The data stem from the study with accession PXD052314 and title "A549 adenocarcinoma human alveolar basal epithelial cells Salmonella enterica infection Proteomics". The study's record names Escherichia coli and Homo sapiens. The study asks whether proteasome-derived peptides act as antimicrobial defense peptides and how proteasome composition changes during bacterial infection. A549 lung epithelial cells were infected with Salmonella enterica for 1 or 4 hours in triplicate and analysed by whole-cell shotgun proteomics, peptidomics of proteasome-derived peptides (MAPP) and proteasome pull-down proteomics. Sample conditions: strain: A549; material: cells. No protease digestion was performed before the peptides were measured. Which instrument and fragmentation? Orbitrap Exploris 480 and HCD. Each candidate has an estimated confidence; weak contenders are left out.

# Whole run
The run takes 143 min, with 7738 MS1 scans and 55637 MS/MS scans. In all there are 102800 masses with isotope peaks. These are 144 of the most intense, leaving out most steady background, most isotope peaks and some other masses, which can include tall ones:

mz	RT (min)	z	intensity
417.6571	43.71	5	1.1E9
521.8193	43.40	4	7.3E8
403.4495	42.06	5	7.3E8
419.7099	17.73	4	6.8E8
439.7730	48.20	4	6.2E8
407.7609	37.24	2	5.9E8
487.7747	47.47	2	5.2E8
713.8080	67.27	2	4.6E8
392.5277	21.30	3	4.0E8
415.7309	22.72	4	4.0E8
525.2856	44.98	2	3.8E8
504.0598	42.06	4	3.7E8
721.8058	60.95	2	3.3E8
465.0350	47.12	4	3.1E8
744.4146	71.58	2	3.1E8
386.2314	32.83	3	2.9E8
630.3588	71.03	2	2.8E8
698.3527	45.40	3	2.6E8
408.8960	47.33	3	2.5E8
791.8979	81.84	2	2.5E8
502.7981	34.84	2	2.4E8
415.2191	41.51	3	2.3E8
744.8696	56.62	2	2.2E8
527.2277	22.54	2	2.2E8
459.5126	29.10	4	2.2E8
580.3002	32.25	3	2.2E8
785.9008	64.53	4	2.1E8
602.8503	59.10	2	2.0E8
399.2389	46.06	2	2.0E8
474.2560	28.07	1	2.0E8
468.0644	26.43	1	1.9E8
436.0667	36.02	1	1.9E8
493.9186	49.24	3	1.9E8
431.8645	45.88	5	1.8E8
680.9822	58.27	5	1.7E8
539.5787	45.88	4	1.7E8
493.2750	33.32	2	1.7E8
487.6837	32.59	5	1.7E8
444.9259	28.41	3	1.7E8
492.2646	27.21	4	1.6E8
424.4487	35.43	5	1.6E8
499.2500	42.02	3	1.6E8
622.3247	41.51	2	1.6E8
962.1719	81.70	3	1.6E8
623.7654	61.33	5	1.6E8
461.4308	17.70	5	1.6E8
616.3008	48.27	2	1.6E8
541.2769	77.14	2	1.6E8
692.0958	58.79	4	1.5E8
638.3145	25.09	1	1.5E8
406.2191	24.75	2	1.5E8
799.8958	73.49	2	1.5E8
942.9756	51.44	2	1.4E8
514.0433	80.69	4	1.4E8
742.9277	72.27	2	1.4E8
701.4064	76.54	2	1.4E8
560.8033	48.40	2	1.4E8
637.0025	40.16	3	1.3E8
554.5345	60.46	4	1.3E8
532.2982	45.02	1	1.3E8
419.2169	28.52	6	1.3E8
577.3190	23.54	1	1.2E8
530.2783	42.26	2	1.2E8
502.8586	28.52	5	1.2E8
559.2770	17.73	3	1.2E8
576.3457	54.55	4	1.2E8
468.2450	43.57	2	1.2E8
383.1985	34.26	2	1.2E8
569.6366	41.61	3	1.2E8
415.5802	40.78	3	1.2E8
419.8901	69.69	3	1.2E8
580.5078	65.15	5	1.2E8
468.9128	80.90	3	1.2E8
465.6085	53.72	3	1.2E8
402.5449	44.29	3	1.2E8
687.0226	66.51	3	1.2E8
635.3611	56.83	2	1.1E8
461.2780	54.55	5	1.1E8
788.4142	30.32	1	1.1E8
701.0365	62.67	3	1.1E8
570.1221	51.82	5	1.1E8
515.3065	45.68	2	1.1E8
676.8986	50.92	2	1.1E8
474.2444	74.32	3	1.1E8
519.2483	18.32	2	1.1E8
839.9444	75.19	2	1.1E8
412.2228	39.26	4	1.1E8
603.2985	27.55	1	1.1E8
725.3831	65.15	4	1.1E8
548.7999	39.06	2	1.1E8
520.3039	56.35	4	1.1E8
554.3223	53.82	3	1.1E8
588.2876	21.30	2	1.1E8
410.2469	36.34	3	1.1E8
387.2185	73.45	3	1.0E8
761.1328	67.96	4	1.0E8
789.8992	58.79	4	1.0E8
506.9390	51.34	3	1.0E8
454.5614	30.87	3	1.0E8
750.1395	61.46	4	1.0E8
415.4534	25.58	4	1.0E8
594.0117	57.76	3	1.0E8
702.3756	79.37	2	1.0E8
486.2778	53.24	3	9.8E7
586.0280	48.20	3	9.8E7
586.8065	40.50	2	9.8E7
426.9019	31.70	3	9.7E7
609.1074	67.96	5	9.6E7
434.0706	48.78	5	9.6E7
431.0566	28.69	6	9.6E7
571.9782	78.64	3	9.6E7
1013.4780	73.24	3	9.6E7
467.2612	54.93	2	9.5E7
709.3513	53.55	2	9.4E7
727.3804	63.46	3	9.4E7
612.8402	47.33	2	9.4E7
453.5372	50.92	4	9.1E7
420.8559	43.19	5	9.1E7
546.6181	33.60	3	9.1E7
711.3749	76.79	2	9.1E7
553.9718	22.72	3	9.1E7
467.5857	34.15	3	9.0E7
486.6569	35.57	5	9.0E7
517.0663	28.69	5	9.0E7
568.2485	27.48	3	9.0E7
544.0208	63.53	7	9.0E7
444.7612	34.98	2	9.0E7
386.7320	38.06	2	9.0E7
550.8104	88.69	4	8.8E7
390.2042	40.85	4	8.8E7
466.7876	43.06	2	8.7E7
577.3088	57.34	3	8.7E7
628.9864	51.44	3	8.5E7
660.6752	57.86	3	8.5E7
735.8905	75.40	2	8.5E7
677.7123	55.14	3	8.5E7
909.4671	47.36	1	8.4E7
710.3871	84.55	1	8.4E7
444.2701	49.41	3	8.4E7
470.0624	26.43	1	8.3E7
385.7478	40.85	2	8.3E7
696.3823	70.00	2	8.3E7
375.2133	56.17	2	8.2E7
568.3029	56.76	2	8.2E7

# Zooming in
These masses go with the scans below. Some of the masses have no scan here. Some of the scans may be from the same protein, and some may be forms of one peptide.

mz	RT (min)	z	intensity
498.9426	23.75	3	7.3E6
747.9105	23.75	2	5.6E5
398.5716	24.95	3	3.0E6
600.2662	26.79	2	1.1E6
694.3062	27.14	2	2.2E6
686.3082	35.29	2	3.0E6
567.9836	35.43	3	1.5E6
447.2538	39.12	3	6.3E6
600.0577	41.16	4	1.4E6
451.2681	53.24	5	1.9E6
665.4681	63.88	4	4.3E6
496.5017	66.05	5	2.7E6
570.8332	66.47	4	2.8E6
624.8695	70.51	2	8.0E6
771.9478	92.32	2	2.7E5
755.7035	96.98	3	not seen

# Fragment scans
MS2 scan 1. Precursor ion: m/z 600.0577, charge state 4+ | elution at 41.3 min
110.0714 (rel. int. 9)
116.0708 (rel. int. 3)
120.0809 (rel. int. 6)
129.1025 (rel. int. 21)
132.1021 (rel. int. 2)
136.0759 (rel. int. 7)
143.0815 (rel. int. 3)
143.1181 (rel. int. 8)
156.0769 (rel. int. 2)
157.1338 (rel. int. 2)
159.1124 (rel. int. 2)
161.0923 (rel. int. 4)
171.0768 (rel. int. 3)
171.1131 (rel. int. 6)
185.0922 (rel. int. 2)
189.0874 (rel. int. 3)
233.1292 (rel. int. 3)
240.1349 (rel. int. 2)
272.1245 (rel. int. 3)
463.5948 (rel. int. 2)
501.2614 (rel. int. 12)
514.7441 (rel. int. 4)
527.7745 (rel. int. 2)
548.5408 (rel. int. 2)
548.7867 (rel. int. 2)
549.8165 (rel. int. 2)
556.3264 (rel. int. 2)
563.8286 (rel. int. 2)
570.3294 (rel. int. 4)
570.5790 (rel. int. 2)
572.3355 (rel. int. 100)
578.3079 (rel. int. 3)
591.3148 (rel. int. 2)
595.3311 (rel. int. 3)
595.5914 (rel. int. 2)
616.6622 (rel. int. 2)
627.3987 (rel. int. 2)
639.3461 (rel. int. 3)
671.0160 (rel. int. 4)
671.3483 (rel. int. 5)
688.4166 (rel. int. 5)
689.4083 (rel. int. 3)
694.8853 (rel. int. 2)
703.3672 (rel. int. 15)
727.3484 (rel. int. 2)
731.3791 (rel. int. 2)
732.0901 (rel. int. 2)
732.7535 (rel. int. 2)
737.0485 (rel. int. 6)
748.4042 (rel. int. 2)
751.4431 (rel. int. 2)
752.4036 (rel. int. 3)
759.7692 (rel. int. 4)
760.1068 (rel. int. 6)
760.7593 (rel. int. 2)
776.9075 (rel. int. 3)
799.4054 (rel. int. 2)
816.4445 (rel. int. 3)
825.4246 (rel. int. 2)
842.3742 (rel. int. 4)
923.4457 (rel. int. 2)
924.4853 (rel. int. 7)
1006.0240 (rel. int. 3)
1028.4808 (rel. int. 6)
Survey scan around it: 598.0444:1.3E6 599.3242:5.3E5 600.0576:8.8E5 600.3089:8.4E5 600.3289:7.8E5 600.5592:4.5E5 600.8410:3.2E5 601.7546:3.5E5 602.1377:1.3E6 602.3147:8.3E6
Potential peptides:
1. STTPYSEKDTKQILRIRCEE	90%
Protein: RuvB-like 2 (RUVBL2, Q9Y230)
Peak identities:
ion	m/z
y(11)^2	694.8853
y(11)^3	463.5948
y(12)^2	752.4036
y(13)^2	816.4445
y(15)^2	924.4853
y(15)^3	616.6622
y(16)^2	1006.0240
y(16)^3	671.0160
y(17)^3	703.3672
y(17)^4	527.7745
y(18)^3	737.0485
b(2)	189.0874
b(2)-H2O	171.0768
b(3)-H2O	272.1245
a(2)	161.0923
imm(Y)	136.0759
y(16)^3 M+1	671.3483

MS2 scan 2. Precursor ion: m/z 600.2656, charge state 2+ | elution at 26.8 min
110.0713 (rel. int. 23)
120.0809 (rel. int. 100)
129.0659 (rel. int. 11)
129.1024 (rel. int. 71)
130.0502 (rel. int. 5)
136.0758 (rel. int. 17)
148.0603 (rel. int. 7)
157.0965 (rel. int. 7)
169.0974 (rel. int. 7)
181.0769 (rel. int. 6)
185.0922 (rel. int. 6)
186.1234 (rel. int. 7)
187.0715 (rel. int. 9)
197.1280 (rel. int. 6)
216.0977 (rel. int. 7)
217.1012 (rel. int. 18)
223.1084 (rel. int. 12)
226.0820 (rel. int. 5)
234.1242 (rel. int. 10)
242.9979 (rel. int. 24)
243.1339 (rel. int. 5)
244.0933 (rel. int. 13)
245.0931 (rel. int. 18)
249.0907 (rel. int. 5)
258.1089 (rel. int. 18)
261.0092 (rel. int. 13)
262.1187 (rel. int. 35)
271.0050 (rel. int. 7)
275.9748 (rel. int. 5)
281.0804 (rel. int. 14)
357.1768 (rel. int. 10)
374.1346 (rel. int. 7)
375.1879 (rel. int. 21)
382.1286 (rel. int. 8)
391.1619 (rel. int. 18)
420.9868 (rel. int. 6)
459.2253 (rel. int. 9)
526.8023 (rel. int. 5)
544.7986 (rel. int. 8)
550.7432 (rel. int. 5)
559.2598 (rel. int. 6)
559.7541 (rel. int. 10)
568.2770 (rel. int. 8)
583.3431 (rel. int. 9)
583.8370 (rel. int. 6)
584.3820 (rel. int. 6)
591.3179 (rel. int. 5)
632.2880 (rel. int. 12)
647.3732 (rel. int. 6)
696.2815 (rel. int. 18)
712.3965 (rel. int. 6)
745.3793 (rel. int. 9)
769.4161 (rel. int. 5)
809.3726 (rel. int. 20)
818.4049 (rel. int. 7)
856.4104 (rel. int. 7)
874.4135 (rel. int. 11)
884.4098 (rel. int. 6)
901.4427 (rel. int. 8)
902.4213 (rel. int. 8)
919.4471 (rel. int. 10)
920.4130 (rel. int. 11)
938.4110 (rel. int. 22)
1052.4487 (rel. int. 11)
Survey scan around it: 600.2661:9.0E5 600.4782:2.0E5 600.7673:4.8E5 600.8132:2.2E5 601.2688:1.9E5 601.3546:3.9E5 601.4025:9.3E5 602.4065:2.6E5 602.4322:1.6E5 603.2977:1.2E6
Potential peptides:
1. FNELKGETM[Oxidation]D	99%
Protein: RuvB-like 2 (RUVBL2, Q9Y230)
Peak identities:
ion	m/z
y(2)	281.0804
y(3)	382.1286
y(6)	696.2815
y(7)	809.3726
y(8)	938.4110
y(9)	1052.4487
b(2)	262.1187
b(3)	391.1619
b(7)	818.4049
b(8)	919.4471
y(6)-CH4SO	632.2880
y(8)-CH4SO	874.4135
y(8)-H2O	920.4130
b(2)-NH3	245.0931
b(3)-NH3	374.1346
b(8)-H2O	901.4427
b(8)-NH3	902.4213
a(2)	234.1242
internal-KG	186.1234
internal-GE	187.0715
internal-NE-CO	216.0977
internal-NE-H2O	226.0820
internal-EL	243.1339
internal-NE	244.0933
internal-TM[Oxidation]	249.0907
internal-NEL	357.1768
imm(F)	120.0809

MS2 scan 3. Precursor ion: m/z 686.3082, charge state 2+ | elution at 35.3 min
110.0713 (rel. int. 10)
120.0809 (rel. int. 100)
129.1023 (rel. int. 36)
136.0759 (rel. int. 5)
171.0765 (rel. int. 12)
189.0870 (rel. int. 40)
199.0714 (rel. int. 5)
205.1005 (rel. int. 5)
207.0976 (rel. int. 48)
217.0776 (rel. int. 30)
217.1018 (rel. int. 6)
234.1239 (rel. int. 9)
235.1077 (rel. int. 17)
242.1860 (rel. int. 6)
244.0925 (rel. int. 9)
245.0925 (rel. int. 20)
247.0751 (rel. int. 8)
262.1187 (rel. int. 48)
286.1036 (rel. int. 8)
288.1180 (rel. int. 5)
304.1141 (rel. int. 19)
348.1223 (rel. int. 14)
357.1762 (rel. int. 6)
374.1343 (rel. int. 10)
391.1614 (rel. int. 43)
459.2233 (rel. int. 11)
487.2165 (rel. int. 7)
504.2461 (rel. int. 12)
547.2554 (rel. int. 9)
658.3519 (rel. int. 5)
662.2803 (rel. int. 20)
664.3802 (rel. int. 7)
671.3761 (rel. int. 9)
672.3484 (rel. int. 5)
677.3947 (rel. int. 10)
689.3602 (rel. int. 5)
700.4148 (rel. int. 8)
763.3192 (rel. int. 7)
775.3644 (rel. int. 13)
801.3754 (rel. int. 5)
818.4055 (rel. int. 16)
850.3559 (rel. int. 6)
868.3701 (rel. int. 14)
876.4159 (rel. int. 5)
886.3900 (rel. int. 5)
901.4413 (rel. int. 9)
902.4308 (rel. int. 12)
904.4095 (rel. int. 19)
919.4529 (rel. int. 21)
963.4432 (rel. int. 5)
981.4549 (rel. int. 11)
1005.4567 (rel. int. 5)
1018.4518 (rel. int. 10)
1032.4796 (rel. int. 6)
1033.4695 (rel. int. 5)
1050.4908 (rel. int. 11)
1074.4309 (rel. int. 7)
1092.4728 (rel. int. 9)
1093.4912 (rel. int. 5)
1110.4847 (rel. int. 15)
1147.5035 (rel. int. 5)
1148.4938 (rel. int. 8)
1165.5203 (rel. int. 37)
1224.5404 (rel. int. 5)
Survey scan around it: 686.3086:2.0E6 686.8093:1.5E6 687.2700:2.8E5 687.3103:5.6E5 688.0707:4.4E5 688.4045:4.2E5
Compared with scan 2, this peptide measures about 172.09 Da heavier. The peaks in common include that scan's b(2), b(3), b(7) and b(8). Moved by the same mass: that scan's y(6) to 868.3701 (y(8) here), y(7) to 981.4549 (y(9) here), y(9) to 1224.5404 (y(11) here).
Potential peptides:
1. FNELKGETMDTS	99%
Protein: RuvB-like 2 (RUVBL2, Q9Y230)
Peak identities:
ion	m/z
y(2)	207.0976
y(8)	868.3701
y(9)	981.4549
y(11)	1224.5404
b(2)	262.1187
b(3)	391.1614
b(4)	504.2461
b(6)	689.3602
b(7)	818.4055
b(8)	919.4529
b(9)	1050.4908
b(10)	1165.5203
y(2)-H2O	189.0870
y(3)-H2O	304.1141
y(8)-H2O	850.3559
y(9)-H2O	963.4432
b(2)-NH3	245.0925
b(3)-NH3	374.1343
b(4)-NH3	487.2165
b(7)-NH3	801.3754
b(8)-H2O	901.4413
b(8)-NH3	902.4308
b(9)-H2O	1032.4796
b(9)-NH3	1033.4695
b(10)-H2O	1147.5035
b(10)-NH3	1148.4938
a(2)	234.1239
internal-LK	242.1860
internal-NE	244.0925
internal-MD	247.0751
internal-GET	288.1180
internal-TMD	348.1223
internal-NEL	357.1762
imm(F)	120.0809

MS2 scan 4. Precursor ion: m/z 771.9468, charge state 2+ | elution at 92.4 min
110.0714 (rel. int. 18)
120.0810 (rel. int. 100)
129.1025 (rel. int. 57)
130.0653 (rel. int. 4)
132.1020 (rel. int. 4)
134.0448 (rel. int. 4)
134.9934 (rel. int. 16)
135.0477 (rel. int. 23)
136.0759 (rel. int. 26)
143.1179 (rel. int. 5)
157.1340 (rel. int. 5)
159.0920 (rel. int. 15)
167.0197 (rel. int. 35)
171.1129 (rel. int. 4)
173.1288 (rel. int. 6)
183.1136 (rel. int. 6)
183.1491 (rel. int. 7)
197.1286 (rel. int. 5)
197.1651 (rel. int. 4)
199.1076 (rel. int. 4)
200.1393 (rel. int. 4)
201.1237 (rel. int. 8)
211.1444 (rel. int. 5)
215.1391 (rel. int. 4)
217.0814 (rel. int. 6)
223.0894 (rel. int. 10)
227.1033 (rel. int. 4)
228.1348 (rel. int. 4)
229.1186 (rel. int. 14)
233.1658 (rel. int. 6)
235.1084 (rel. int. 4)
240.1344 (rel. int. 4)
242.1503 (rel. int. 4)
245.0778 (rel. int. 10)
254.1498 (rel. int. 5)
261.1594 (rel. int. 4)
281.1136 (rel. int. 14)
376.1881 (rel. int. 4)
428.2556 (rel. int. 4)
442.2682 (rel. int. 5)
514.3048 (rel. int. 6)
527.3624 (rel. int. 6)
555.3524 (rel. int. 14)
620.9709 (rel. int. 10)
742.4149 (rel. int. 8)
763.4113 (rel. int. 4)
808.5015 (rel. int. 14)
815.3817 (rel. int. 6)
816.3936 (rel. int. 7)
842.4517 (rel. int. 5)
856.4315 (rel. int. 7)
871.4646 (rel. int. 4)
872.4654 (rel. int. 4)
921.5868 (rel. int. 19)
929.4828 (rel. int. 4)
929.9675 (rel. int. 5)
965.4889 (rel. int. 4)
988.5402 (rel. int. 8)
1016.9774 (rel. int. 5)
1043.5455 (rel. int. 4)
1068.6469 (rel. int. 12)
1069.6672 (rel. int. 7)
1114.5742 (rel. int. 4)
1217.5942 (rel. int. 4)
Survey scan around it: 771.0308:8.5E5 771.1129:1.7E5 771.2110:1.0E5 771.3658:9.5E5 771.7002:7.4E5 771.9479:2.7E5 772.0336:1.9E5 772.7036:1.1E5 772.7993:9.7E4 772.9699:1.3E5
Potential peptides:
1. KAEIIPGVLFIDEV	90%
Protein: RuvB-like 2 (RUVBL2, Q9Y230)
Peak identities:
ion	m/z
y(9)	988.5402
b(2)	200.1393
b(4)	442.2682
b(5)	555.3524
b(8)	808.5015
b(9)	921.5868
b(10)	1068.6469
y(2)-H2O	229.1186
b(2)-NH3	183.1136
internal-PGV	254.1498
internal-FID	376.1881
internal-PGVLF	514.3048
imm(F)	120.0810

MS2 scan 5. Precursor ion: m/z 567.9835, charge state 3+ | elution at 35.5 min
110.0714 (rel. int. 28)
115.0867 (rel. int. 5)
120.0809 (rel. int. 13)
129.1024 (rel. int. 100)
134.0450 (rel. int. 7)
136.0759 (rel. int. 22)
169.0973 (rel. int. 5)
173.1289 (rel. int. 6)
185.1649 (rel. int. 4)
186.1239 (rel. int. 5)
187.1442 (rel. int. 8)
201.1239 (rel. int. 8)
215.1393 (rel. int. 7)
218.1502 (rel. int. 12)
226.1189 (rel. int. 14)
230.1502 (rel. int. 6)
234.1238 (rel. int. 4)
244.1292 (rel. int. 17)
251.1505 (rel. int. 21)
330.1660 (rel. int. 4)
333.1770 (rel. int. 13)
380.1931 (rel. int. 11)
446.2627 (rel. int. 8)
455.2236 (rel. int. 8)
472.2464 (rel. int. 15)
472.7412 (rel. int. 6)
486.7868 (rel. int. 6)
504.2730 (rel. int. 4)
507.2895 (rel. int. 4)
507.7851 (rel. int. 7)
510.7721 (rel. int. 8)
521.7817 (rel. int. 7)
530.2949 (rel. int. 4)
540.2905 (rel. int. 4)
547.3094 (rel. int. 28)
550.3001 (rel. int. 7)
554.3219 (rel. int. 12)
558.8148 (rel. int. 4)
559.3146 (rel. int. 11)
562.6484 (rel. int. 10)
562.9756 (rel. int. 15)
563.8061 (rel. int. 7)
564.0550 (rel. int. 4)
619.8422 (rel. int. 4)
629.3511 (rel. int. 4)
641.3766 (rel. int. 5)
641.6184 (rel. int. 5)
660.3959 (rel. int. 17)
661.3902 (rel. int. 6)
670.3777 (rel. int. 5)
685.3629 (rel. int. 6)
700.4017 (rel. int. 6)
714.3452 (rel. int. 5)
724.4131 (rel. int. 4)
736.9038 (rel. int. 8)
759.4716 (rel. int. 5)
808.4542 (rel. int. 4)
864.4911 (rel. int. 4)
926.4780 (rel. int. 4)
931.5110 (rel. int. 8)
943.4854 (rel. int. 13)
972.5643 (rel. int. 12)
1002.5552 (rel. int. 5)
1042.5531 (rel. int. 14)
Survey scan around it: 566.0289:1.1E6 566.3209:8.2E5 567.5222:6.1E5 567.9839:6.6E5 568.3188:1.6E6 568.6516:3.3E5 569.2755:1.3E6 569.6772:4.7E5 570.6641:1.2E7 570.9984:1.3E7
Potential peptides:
1. TKDKVQAGDVITIDKA	99%
Protein: RuvB-like 2 (RUVBL2, Q9Y230)
Peak identities:
ion	m/z
y(2)	218.1502
y(3)	333.1770
y(4)	446.2627
y(5)	547.3094
y(6)	660.3959
y(9)	931.5110
y(10)	1002.5552
y(14)^2	736.9038
b(2)	230.1502
b(6)	700.4017
b(9)	943.4854
b(9)^2	472.2464
b(10)	1042.5531
b(10)^2	521.7817
y(2)-NH3	201.1239
y(13)-H2O^2	670.3777
b(12)-H2O^2	619.8422
internal-TID	330.1660

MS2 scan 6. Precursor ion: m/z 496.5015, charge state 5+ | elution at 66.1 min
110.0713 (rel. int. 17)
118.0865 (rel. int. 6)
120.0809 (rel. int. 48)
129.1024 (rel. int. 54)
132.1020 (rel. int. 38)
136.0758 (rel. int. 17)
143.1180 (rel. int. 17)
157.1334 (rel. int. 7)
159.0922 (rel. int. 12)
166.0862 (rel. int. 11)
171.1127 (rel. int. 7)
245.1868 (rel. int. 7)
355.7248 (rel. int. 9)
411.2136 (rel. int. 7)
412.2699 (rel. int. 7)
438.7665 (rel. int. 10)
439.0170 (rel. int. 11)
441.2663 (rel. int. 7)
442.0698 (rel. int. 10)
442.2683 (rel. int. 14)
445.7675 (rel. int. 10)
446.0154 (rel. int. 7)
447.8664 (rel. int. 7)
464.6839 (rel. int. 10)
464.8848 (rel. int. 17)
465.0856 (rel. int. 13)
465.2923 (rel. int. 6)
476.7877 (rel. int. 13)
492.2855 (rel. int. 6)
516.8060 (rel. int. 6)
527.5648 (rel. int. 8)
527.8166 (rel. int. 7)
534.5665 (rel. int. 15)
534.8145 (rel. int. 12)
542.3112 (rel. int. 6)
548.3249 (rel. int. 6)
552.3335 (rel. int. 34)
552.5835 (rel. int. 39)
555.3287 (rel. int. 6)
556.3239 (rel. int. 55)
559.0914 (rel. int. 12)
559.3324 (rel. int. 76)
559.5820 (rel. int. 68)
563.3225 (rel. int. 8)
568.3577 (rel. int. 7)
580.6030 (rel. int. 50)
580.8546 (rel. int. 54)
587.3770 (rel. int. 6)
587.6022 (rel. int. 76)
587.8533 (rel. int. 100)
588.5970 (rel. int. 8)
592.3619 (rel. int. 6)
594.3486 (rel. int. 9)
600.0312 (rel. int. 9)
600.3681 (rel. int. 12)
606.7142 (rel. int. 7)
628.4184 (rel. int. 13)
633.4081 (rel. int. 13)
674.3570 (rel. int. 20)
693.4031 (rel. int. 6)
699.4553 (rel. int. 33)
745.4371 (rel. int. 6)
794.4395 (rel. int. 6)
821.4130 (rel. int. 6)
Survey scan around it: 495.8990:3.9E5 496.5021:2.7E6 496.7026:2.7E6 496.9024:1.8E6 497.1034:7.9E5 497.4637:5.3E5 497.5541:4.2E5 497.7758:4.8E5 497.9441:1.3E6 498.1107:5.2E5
Potential peptides:
1. RRAAGVVLEMIREGKIAGRAVLI	90%
Protein: RuvB-like 2 (RUVBL2, Q9Y230)
Peak identities:
ion	m/z
y(1)	132.1020
y(2)	245.1868
y(6)	628.4184
y(7)	699.4553
b(7)^2	355.7248
b(8)^2	412.2699
b(9)^2	476.7877
b(10)^2	542.3112
b(15)^3	556.3239
b(21)^3	745.4371
y(11)-NH3^2	555.3287
b(6)-NH3	594.3486

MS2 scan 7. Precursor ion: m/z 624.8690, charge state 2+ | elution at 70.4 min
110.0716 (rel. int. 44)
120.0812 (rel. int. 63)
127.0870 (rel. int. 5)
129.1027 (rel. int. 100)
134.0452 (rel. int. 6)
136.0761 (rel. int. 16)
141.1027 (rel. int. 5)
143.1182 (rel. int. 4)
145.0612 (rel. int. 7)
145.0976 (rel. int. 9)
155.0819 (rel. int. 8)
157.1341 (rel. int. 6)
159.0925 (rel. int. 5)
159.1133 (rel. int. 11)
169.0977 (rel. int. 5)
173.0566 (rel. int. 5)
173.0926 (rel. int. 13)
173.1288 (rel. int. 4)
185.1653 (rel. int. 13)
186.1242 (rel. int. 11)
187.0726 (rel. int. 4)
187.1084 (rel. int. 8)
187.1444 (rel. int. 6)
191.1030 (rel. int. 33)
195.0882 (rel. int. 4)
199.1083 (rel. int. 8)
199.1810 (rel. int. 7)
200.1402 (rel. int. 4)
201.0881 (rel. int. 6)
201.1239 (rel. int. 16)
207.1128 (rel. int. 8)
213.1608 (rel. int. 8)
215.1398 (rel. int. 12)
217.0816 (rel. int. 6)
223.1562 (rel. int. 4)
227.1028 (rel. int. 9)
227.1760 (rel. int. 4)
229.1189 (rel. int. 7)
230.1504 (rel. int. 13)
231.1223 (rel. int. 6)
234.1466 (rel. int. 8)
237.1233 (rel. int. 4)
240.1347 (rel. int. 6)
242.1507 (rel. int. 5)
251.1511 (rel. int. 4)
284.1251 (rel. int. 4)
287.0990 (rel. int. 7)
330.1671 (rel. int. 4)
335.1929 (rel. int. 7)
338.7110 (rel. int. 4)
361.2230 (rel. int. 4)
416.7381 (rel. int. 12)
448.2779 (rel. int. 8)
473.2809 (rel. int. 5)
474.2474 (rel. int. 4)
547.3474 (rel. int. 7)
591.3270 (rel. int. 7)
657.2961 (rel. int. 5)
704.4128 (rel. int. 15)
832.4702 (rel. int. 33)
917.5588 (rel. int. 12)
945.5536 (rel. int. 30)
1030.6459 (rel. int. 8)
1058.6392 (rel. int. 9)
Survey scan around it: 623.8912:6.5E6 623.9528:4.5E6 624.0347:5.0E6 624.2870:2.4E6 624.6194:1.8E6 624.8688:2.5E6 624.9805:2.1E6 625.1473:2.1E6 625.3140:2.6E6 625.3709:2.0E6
Potential peptides:
1. SLRYAIQLITA	95%
Protein: RuvB-like 2 (RUVBL2, Q9Y230)
Peak identities:
ion	m/z
y(2)	191.1030
b(2)	201.1239
b(5)	591.3270
b(6)	704.4128
b(7)	832.4702
b(7)^2	416.7381
b(8)	945.5536
b(8)^2	473.2809
b(9)	1058.6392
y(2)-H2O	173.0926
a(2)	173.1288
a(8)	917.5588
a(9)	1030.6459
imm(Y)	136.0761

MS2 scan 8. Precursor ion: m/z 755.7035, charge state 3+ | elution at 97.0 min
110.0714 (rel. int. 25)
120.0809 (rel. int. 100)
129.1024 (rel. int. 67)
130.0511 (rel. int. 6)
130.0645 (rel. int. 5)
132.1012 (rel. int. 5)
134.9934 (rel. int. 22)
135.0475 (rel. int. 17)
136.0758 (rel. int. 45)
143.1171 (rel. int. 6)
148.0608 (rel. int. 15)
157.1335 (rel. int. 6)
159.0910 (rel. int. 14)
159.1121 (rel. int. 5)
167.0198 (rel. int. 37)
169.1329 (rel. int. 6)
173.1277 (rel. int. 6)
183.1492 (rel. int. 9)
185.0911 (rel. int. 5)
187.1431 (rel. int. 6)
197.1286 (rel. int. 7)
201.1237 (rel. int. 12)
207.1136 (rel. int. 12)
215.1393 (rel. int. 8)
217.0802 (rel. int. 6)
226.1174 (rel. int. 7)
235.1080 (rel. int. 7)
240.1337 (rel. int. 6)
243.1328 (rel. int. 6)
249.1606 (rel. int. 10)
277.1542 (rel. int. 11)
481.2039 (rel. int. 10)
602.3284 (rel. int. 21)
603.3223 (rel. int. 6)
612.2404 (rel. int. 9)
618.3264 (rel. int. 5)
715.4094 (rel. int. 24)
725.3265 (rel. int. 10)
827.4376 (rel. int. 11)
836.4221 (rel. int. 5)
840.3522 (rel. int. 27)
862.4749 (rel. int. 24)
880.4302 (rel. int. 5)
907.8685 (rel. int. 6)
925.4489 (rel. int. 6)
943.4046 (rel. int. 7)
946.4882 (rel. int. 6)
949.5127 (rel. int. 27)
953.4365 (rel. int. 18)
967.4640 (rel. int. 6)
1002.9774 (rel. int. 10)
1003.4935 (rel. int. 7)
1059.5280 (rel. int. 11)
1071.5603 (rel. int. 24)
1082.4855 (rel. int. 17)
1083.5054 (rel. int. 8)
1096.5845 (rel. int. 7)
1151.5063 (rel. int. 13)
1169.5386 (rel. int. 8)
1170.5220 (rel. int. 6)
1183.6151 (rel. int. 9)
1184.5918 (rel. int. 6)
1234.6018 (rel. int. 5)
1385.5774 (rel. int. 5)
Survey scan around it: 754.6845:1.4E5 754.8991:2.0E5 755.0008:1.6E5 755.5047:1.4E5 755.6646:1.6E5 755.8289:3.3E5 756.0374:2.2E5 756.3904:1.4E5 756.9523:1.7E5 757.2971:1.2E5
Potential peptides:
1. DEVHMLDIESFSFLNRALE	99%
Protein: RuvB-like 2 (RUVBL2, Q9Y230)
Peak identities:
ion	m/z
y(1)	148.0608
y(5)	602.3284
y(6)	715.4094
y(7)	862.4749
y(8)	949.5127
y(9)	1096.5845
y(10)	1183.6151
y(14)^2	827.4376
b(4)	481.2039
b(5)	612.2404
b(6)	725.3265
b(7)	840.3522
b(8)	953.4365
b(9)	1082.4855
b(16)^2	967.4640
b(17)^2	1002.9774
b(18)^2	1059.5280
y(1)-H2O	130.0511
y(2)-H2O	243.1328
b(10)-H2O	1151.5063
a(2)	217.0802
a(8)	925.4489
internal-SF-CO	207.1136
internal-SF	235.1080
imm(H)	110.0714
imm(F)	120.0809

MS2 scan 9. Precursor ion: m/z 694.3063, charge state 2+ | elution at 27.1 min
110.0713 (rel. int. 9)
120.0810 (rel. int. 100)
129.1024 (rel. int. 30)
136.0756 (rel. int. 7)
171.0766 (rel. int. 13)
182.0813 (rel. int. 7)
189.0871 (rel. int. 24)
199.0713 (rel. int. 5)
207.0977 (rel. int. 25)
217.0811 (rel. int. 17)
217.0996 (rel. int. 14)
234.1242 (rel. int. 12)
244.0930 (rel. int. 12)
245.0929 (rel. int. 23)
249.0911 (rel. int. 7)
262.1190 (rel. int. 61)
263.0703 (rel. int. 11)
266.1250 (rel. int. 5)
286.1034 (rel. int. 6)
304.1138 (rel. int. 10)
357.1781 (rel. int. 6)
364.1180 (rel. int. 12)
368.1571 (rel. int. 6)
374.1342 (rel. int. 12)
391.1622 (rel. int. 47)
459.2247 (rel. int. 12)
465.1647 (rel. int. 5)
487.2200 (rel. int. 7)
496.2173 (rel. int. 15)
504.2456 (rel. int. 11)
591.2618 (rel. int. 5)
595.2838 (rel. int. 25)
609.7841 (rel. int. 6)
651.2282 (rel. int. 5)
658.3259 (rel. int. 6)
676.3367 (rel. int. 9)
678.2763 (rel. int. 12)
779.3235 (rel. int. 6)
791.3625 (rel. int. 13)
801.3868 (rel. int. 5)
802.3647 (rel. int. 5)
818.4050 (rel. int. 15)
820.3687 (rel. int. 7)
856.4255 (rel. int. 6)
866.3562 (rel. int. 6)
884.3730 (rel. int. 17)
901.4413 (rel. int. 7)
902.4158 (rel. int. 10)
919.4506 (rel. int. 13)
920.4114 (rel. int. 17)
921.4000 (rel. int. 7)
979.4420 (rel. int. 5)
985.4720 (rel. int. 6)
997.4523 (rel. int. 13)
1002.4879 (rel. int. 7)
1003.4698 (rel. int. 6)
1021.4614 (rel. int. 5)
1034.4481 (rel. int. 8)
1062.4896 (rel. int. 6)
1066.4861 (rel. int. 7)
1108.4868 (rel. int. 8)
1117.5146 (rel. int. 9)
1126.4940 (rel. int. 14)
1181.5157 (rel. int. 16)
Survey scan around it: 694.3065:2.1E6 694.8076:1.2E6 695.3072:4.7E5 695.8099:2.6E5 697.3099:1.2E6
Compared with scan 3, this peptide measures about 16.00 Da heavier. Shared peaks include that scan's b(2), b(3), b(4), b(7), b(8) and y(2). Shifted by that mass: scan 3's b(9) to 1066.4861, b(10) to 1181.5157, y(8) to 884.3730, y(9) to 997.4523.
Potential peptides:
1. FNELKGETM[Oxidation]DTS	99%
Protein: RuvB-like 2 (RUVBL2, Q9Y230)
Peak identities:
ion	m/z
y(2)	207.0977
y(8)	884.3730
y(9)	997.4523
y(10)	1126.4940
b(2)	262.1190
b(3)	391.1622
b(4)	504.2456
b(7)	818.4050
b(8)	919.4506
b(9)	1066.4861
b(10)	1181.5157
b(10)^2	591.2618
y(2)-H2O	189.0871
y(3)-H2O	304.1138
y(8)-CH4SO	820.3687
y(8)-H2O	866.3562
y(9)-H2O	979.4420
y(10)-CH4SO	1062.4896
y(10)-H2O	1108.4868
b(2)-NH3	245.0929
b(3)-NH3	374.1342
b(4)-NH3	487.2200
b(8)-H2O	901.4413
b(9)-CH4SO	1002.4879
b(10)-CH4SO	1117.5146
a(2)	234.1242
internal-DT-H2O	199.0713
internal-DT	217.0811
internal-NE	244.0930
internal-TM[Oxidation]	249.0911
internal-M[Oxidation]D	263.0703
internal-NEL	357.1781
internal-TM[Oxidation]D	364.1180
internal-TM[Oxidation]DT	465.1647
imm(F)	120.0810

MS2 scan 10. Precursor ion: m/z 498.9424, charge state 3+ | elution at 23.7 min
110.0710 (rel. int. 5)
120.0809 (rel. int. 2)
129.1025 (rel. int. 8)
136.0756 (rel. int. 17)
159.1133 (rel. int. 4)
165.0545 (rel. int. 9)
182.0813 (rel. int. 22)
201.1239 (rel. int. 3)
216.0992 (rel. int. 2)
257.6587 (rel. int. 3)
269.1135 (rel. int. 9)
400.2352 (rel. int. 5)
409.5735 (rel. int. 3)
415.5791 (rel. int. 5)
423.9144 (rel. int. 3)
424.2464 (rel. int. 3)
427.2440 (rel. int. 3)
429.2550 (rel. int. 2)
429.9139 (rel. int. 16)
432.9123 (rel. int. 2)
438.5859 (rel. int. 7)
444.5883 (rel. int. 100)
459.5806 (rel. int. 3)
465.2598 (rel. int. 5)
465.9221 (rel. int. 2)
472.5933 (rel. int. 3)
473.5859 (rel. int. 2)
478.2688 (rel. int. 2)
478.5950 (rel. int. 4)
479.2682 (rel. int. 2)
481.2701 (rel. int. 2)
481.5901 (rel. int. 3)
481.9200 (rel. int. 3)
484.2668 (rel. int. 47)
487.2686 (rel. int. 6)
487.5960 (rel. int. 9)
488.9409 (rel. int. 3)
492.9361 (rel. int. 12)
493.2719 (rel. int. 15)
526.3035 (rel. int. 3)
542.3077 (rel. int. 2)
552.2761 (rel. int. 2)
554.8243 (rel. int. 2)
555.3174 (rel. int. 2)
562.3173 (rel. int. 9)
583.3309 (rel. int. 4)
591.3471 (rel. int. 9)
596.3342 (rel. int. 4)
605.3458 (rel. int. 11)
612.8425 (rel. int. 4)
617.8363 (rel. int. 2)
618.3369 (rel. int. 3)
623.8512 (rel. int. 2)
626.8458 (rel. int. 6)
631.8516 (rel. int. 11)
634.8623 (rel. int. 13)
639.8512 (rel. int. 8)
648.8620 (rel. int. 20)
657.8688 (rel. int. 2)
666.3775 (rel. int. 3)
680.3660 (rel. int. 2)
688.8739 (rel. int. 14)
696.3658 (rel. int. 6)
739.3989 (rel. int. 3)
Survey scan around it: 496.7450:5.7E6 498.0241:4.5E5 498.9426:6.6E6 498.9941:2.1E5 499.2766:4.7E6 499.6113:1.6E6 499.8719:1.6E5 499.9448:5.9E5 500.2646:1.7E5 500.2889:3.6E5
Potential peptides:
1. TNRGITRIRGTSY	90%
Protein: RuvB-like 2 (RUVBL2, Q9Y230)
Peak identities:
ion	m/z
y(1)	182.0813
y(2)	269.1135
y(6)	696.3658
y(10)^2	562.3173
y(12)^3	465.2598
b(2)	216.0992
b(5)	542.3077
b(7)^2	400.2352
y(11)-NH3^2	631.8516
y(12)-NH3^2	688.8739
b(9)-NH3^2	526.3035
b(10)-NH3^2	554.8243
b(11)-NH3^2	605.3458
b(12)-NH3^2	648.8620
precursor-H2O^3	492.9361
precursor-NH3^3	493.2719
imm(Y)	136.0756

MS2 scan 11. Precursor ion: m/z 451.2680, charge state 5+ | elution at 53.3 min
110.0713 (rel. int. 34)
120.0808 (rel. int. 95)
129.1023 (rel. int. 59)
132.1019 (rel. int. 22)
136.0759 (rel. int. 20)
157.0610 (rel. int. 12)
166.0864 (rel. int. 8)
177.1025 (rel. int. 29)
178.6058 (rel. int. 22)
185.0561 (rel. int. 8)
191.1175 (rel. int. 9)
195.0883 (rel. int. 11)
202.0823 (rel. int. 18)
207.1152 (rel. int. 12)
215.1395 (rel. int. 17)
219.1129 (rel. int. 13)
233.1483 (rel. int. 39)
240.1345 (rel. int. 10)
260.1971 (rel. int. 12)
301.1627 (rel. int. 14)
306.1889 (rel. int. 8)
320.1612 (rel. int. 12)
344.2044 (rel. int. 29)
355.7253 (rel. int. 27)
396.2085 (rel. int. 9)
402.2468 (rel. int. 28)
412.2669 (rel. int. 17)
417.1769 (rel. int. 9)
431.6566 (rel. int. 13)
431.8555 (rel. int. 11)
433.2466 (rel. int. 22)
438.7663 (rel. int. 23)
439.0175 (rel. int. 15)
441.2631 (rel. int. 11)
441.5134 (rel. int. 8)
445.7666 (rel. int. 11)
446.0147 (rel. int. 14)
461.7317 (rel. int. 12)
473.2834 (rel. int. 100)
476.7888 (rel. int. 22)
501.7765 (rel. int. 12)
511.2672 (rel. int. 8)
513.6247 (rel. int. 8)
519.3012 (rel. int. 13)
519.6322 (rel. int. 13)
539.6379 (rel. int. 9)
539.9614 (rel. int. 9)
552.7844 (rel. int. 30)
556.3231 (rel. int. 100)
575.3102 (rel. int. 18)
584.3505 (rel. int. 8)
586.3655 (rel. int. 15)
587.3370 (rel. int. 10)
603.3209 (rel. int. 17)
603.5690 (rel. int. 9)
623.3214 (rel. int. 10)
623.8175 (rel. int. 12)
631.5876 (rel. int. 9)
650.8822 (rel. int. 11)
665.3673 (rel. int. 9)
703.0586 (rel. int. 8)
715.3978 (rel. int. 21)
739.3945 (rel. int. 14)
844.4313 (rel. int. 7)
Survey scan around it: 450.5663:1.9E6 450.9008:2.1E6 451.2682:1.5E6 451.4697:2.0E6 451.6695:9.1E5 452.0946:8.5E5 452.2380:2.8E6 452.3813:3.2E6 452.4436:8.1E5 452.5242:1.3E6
Against scan 6, this peptide measures about 226.17 Da lighter. The peaks in common include that scan's b(7)^2, b(8)^2, b(9)^2 and b(15)^3. Shifted by that mass: that scan's y(6) to 402.2468 (y(4) here), y(7) to 473.2834 (y(5) here).
Potential peptides:
1. RRAAGVVLEMIREGKIAGRAV	90%
Protein: RuvB-like 2 (RUVBL2, Q9Y230)
Peak identities:
ion	m/z
y(4)	402.2468
y(5)	473.2834
y(6)	586.3655
y(12)^2	650.8822
y(13)^2	715.3978
b(6)^2	306.1889
b(7)^2	355.7253
b(8)^2	412.2669
b(9)^2	476.7888
b(14)^3	513.6247
b(15)^3	556.3231

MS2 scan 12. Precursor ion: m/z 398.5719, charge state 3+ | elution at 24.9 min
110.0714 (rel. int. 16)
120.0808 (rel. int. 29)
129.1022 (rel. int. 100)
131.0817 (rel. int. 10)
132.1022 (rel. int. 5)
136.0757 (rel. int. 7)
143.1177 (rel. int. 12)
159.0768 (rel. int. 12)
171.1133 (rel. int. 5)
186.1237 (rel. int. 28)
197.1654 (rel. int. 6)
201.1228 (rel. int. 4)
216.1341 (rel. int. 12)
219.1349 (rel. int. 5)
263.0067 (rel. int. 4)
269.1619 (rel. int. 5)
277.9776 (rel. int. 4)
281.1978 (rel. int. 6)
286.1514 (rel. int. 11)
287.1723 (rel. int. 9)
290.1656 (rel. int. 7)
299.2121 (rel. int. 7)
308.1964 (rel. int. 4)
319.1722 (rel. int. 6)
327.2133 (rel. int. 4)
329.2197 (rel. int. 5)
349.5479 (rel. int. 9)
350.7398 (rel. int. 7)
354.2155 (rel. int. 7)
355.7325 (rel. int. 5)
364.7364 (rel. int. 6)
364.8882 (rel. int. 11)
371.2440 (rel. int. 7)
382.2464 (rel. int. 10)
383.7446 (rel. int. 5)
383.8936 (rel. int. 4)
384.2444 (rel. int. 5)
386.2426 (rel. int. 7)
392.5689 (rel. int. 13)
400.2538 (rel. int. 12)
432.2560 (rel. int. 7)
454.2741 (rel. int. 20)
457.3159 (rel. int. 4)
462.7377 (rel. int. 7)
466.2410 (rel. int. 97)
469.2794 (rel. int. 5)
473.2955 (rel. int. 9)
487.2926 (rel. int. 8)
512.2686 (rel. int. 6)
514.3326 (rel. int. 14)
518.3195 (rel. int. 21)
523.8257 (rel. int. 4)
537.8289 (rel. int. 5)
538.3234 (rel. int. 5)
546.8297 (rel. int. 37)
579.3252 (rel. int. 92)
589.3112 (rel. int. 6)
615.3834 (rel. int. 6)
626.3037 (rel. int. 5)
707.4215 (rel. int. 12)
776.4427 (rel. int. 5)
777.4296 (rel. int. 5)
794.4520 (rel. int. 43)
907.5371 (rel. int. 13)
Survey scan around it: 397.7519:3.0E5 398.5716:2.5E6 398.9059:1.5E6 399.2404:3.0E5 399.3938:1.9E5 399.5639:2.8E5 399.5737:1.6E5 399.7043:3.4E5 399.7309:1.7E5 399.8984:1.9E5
Potential peptides:
1. TGKISKLGRSF	99%
Protein: RuvB-like 2 (RUVBL2, Q9Y230)
Peak identities:
ion	m/z
y(4)	466.2410
y(5)	579.3252
y(5)^2	290.1656
y(6)	707.4215
y(6)^2	354.2155
y(7)	794.4520
y(8)	907.5371
y(8)^2	454.2741
y(9)^2	518.3195
y(10)^2	546.8297
y(10)^3	364.8882
b(2)	159.0768
b(3)	287.1723
b(4)	400.2538
b(5)	487.2926
b(6)	615.3834
b(6)^2	308.1964
b(7)^2	364.7364
y(7)-H2O	776.4427
y(7)-NH3	777.4296
y(10)-H2O^2	537.8289
y(10)-NH3^2	538.3234
b(3)-H2O	269.1619
b(4)-H2O	382.2464
b(5)-H2O	469.2794
b(7)-H2O^2	355.7325
b(8)-H2O^2	384.2444
a(2)	131.0817
precursor-H2O^3	392.5689
internal-LG-CO	143.1177
internal-LG	171.1133
internal-GK	186.1237
internal-IS	201.1228
internal-SK	216.1341
internal-LGR	327.2133
internal-KIS	329.2197
internal-GKIS	386.2426
internal-KISK	457.3159
imm(F)	120.0808

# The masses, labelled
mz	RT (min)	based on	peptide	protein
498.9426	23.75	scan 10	TNRGITRIRGTSY	RUVBL2
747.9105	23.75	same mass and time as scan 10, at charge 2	TNRGITRIRGTSY	RUVBL2
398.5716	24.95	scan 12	TGKISKLGRSF	RUVBL2
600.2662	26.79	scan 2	FNELKGETM[Oxidation]D	RUVBL2
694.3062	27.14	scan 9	FNELKGETM[Oxidation]DTS	RUVBL2
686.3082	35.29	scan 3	FNELKGETMDTS	RUVBL2
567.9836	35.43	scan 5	TKDKVQAGDVITIDKA	RUVBL2
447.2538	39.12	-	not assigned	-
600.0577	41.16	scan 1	STTPYSEKDTKQILRIRCEE	RUVBL2
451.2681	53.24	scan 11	RRAAGVVLEMIREGKIAGRAV	RUVBL2
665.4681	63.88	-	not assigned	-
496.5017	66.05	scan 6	RRAAGVVLEMIREGKIAGRAVLI	RUVBL2
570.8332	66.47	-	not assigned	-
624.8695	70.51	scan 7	SLRYAIQLITA	RUVBL2
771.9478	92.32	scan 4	KAEIIPGVLFIDEV	RUVBL2
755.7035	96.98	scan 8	DEVHMLDIESFSFLNRALE	RUVBL2

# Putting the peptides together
- Scans 1, 2, 3, 4, 5, 6, 7, 8, 9, 10, 11 and 12: 11 peptides of RuvB-like 2 (RUVBL2, Q9Y230). These scans cover residues 53-75, 183-209, 288-317, 328-340, 358-377, 398-408 and 452-463 of its 463 residues.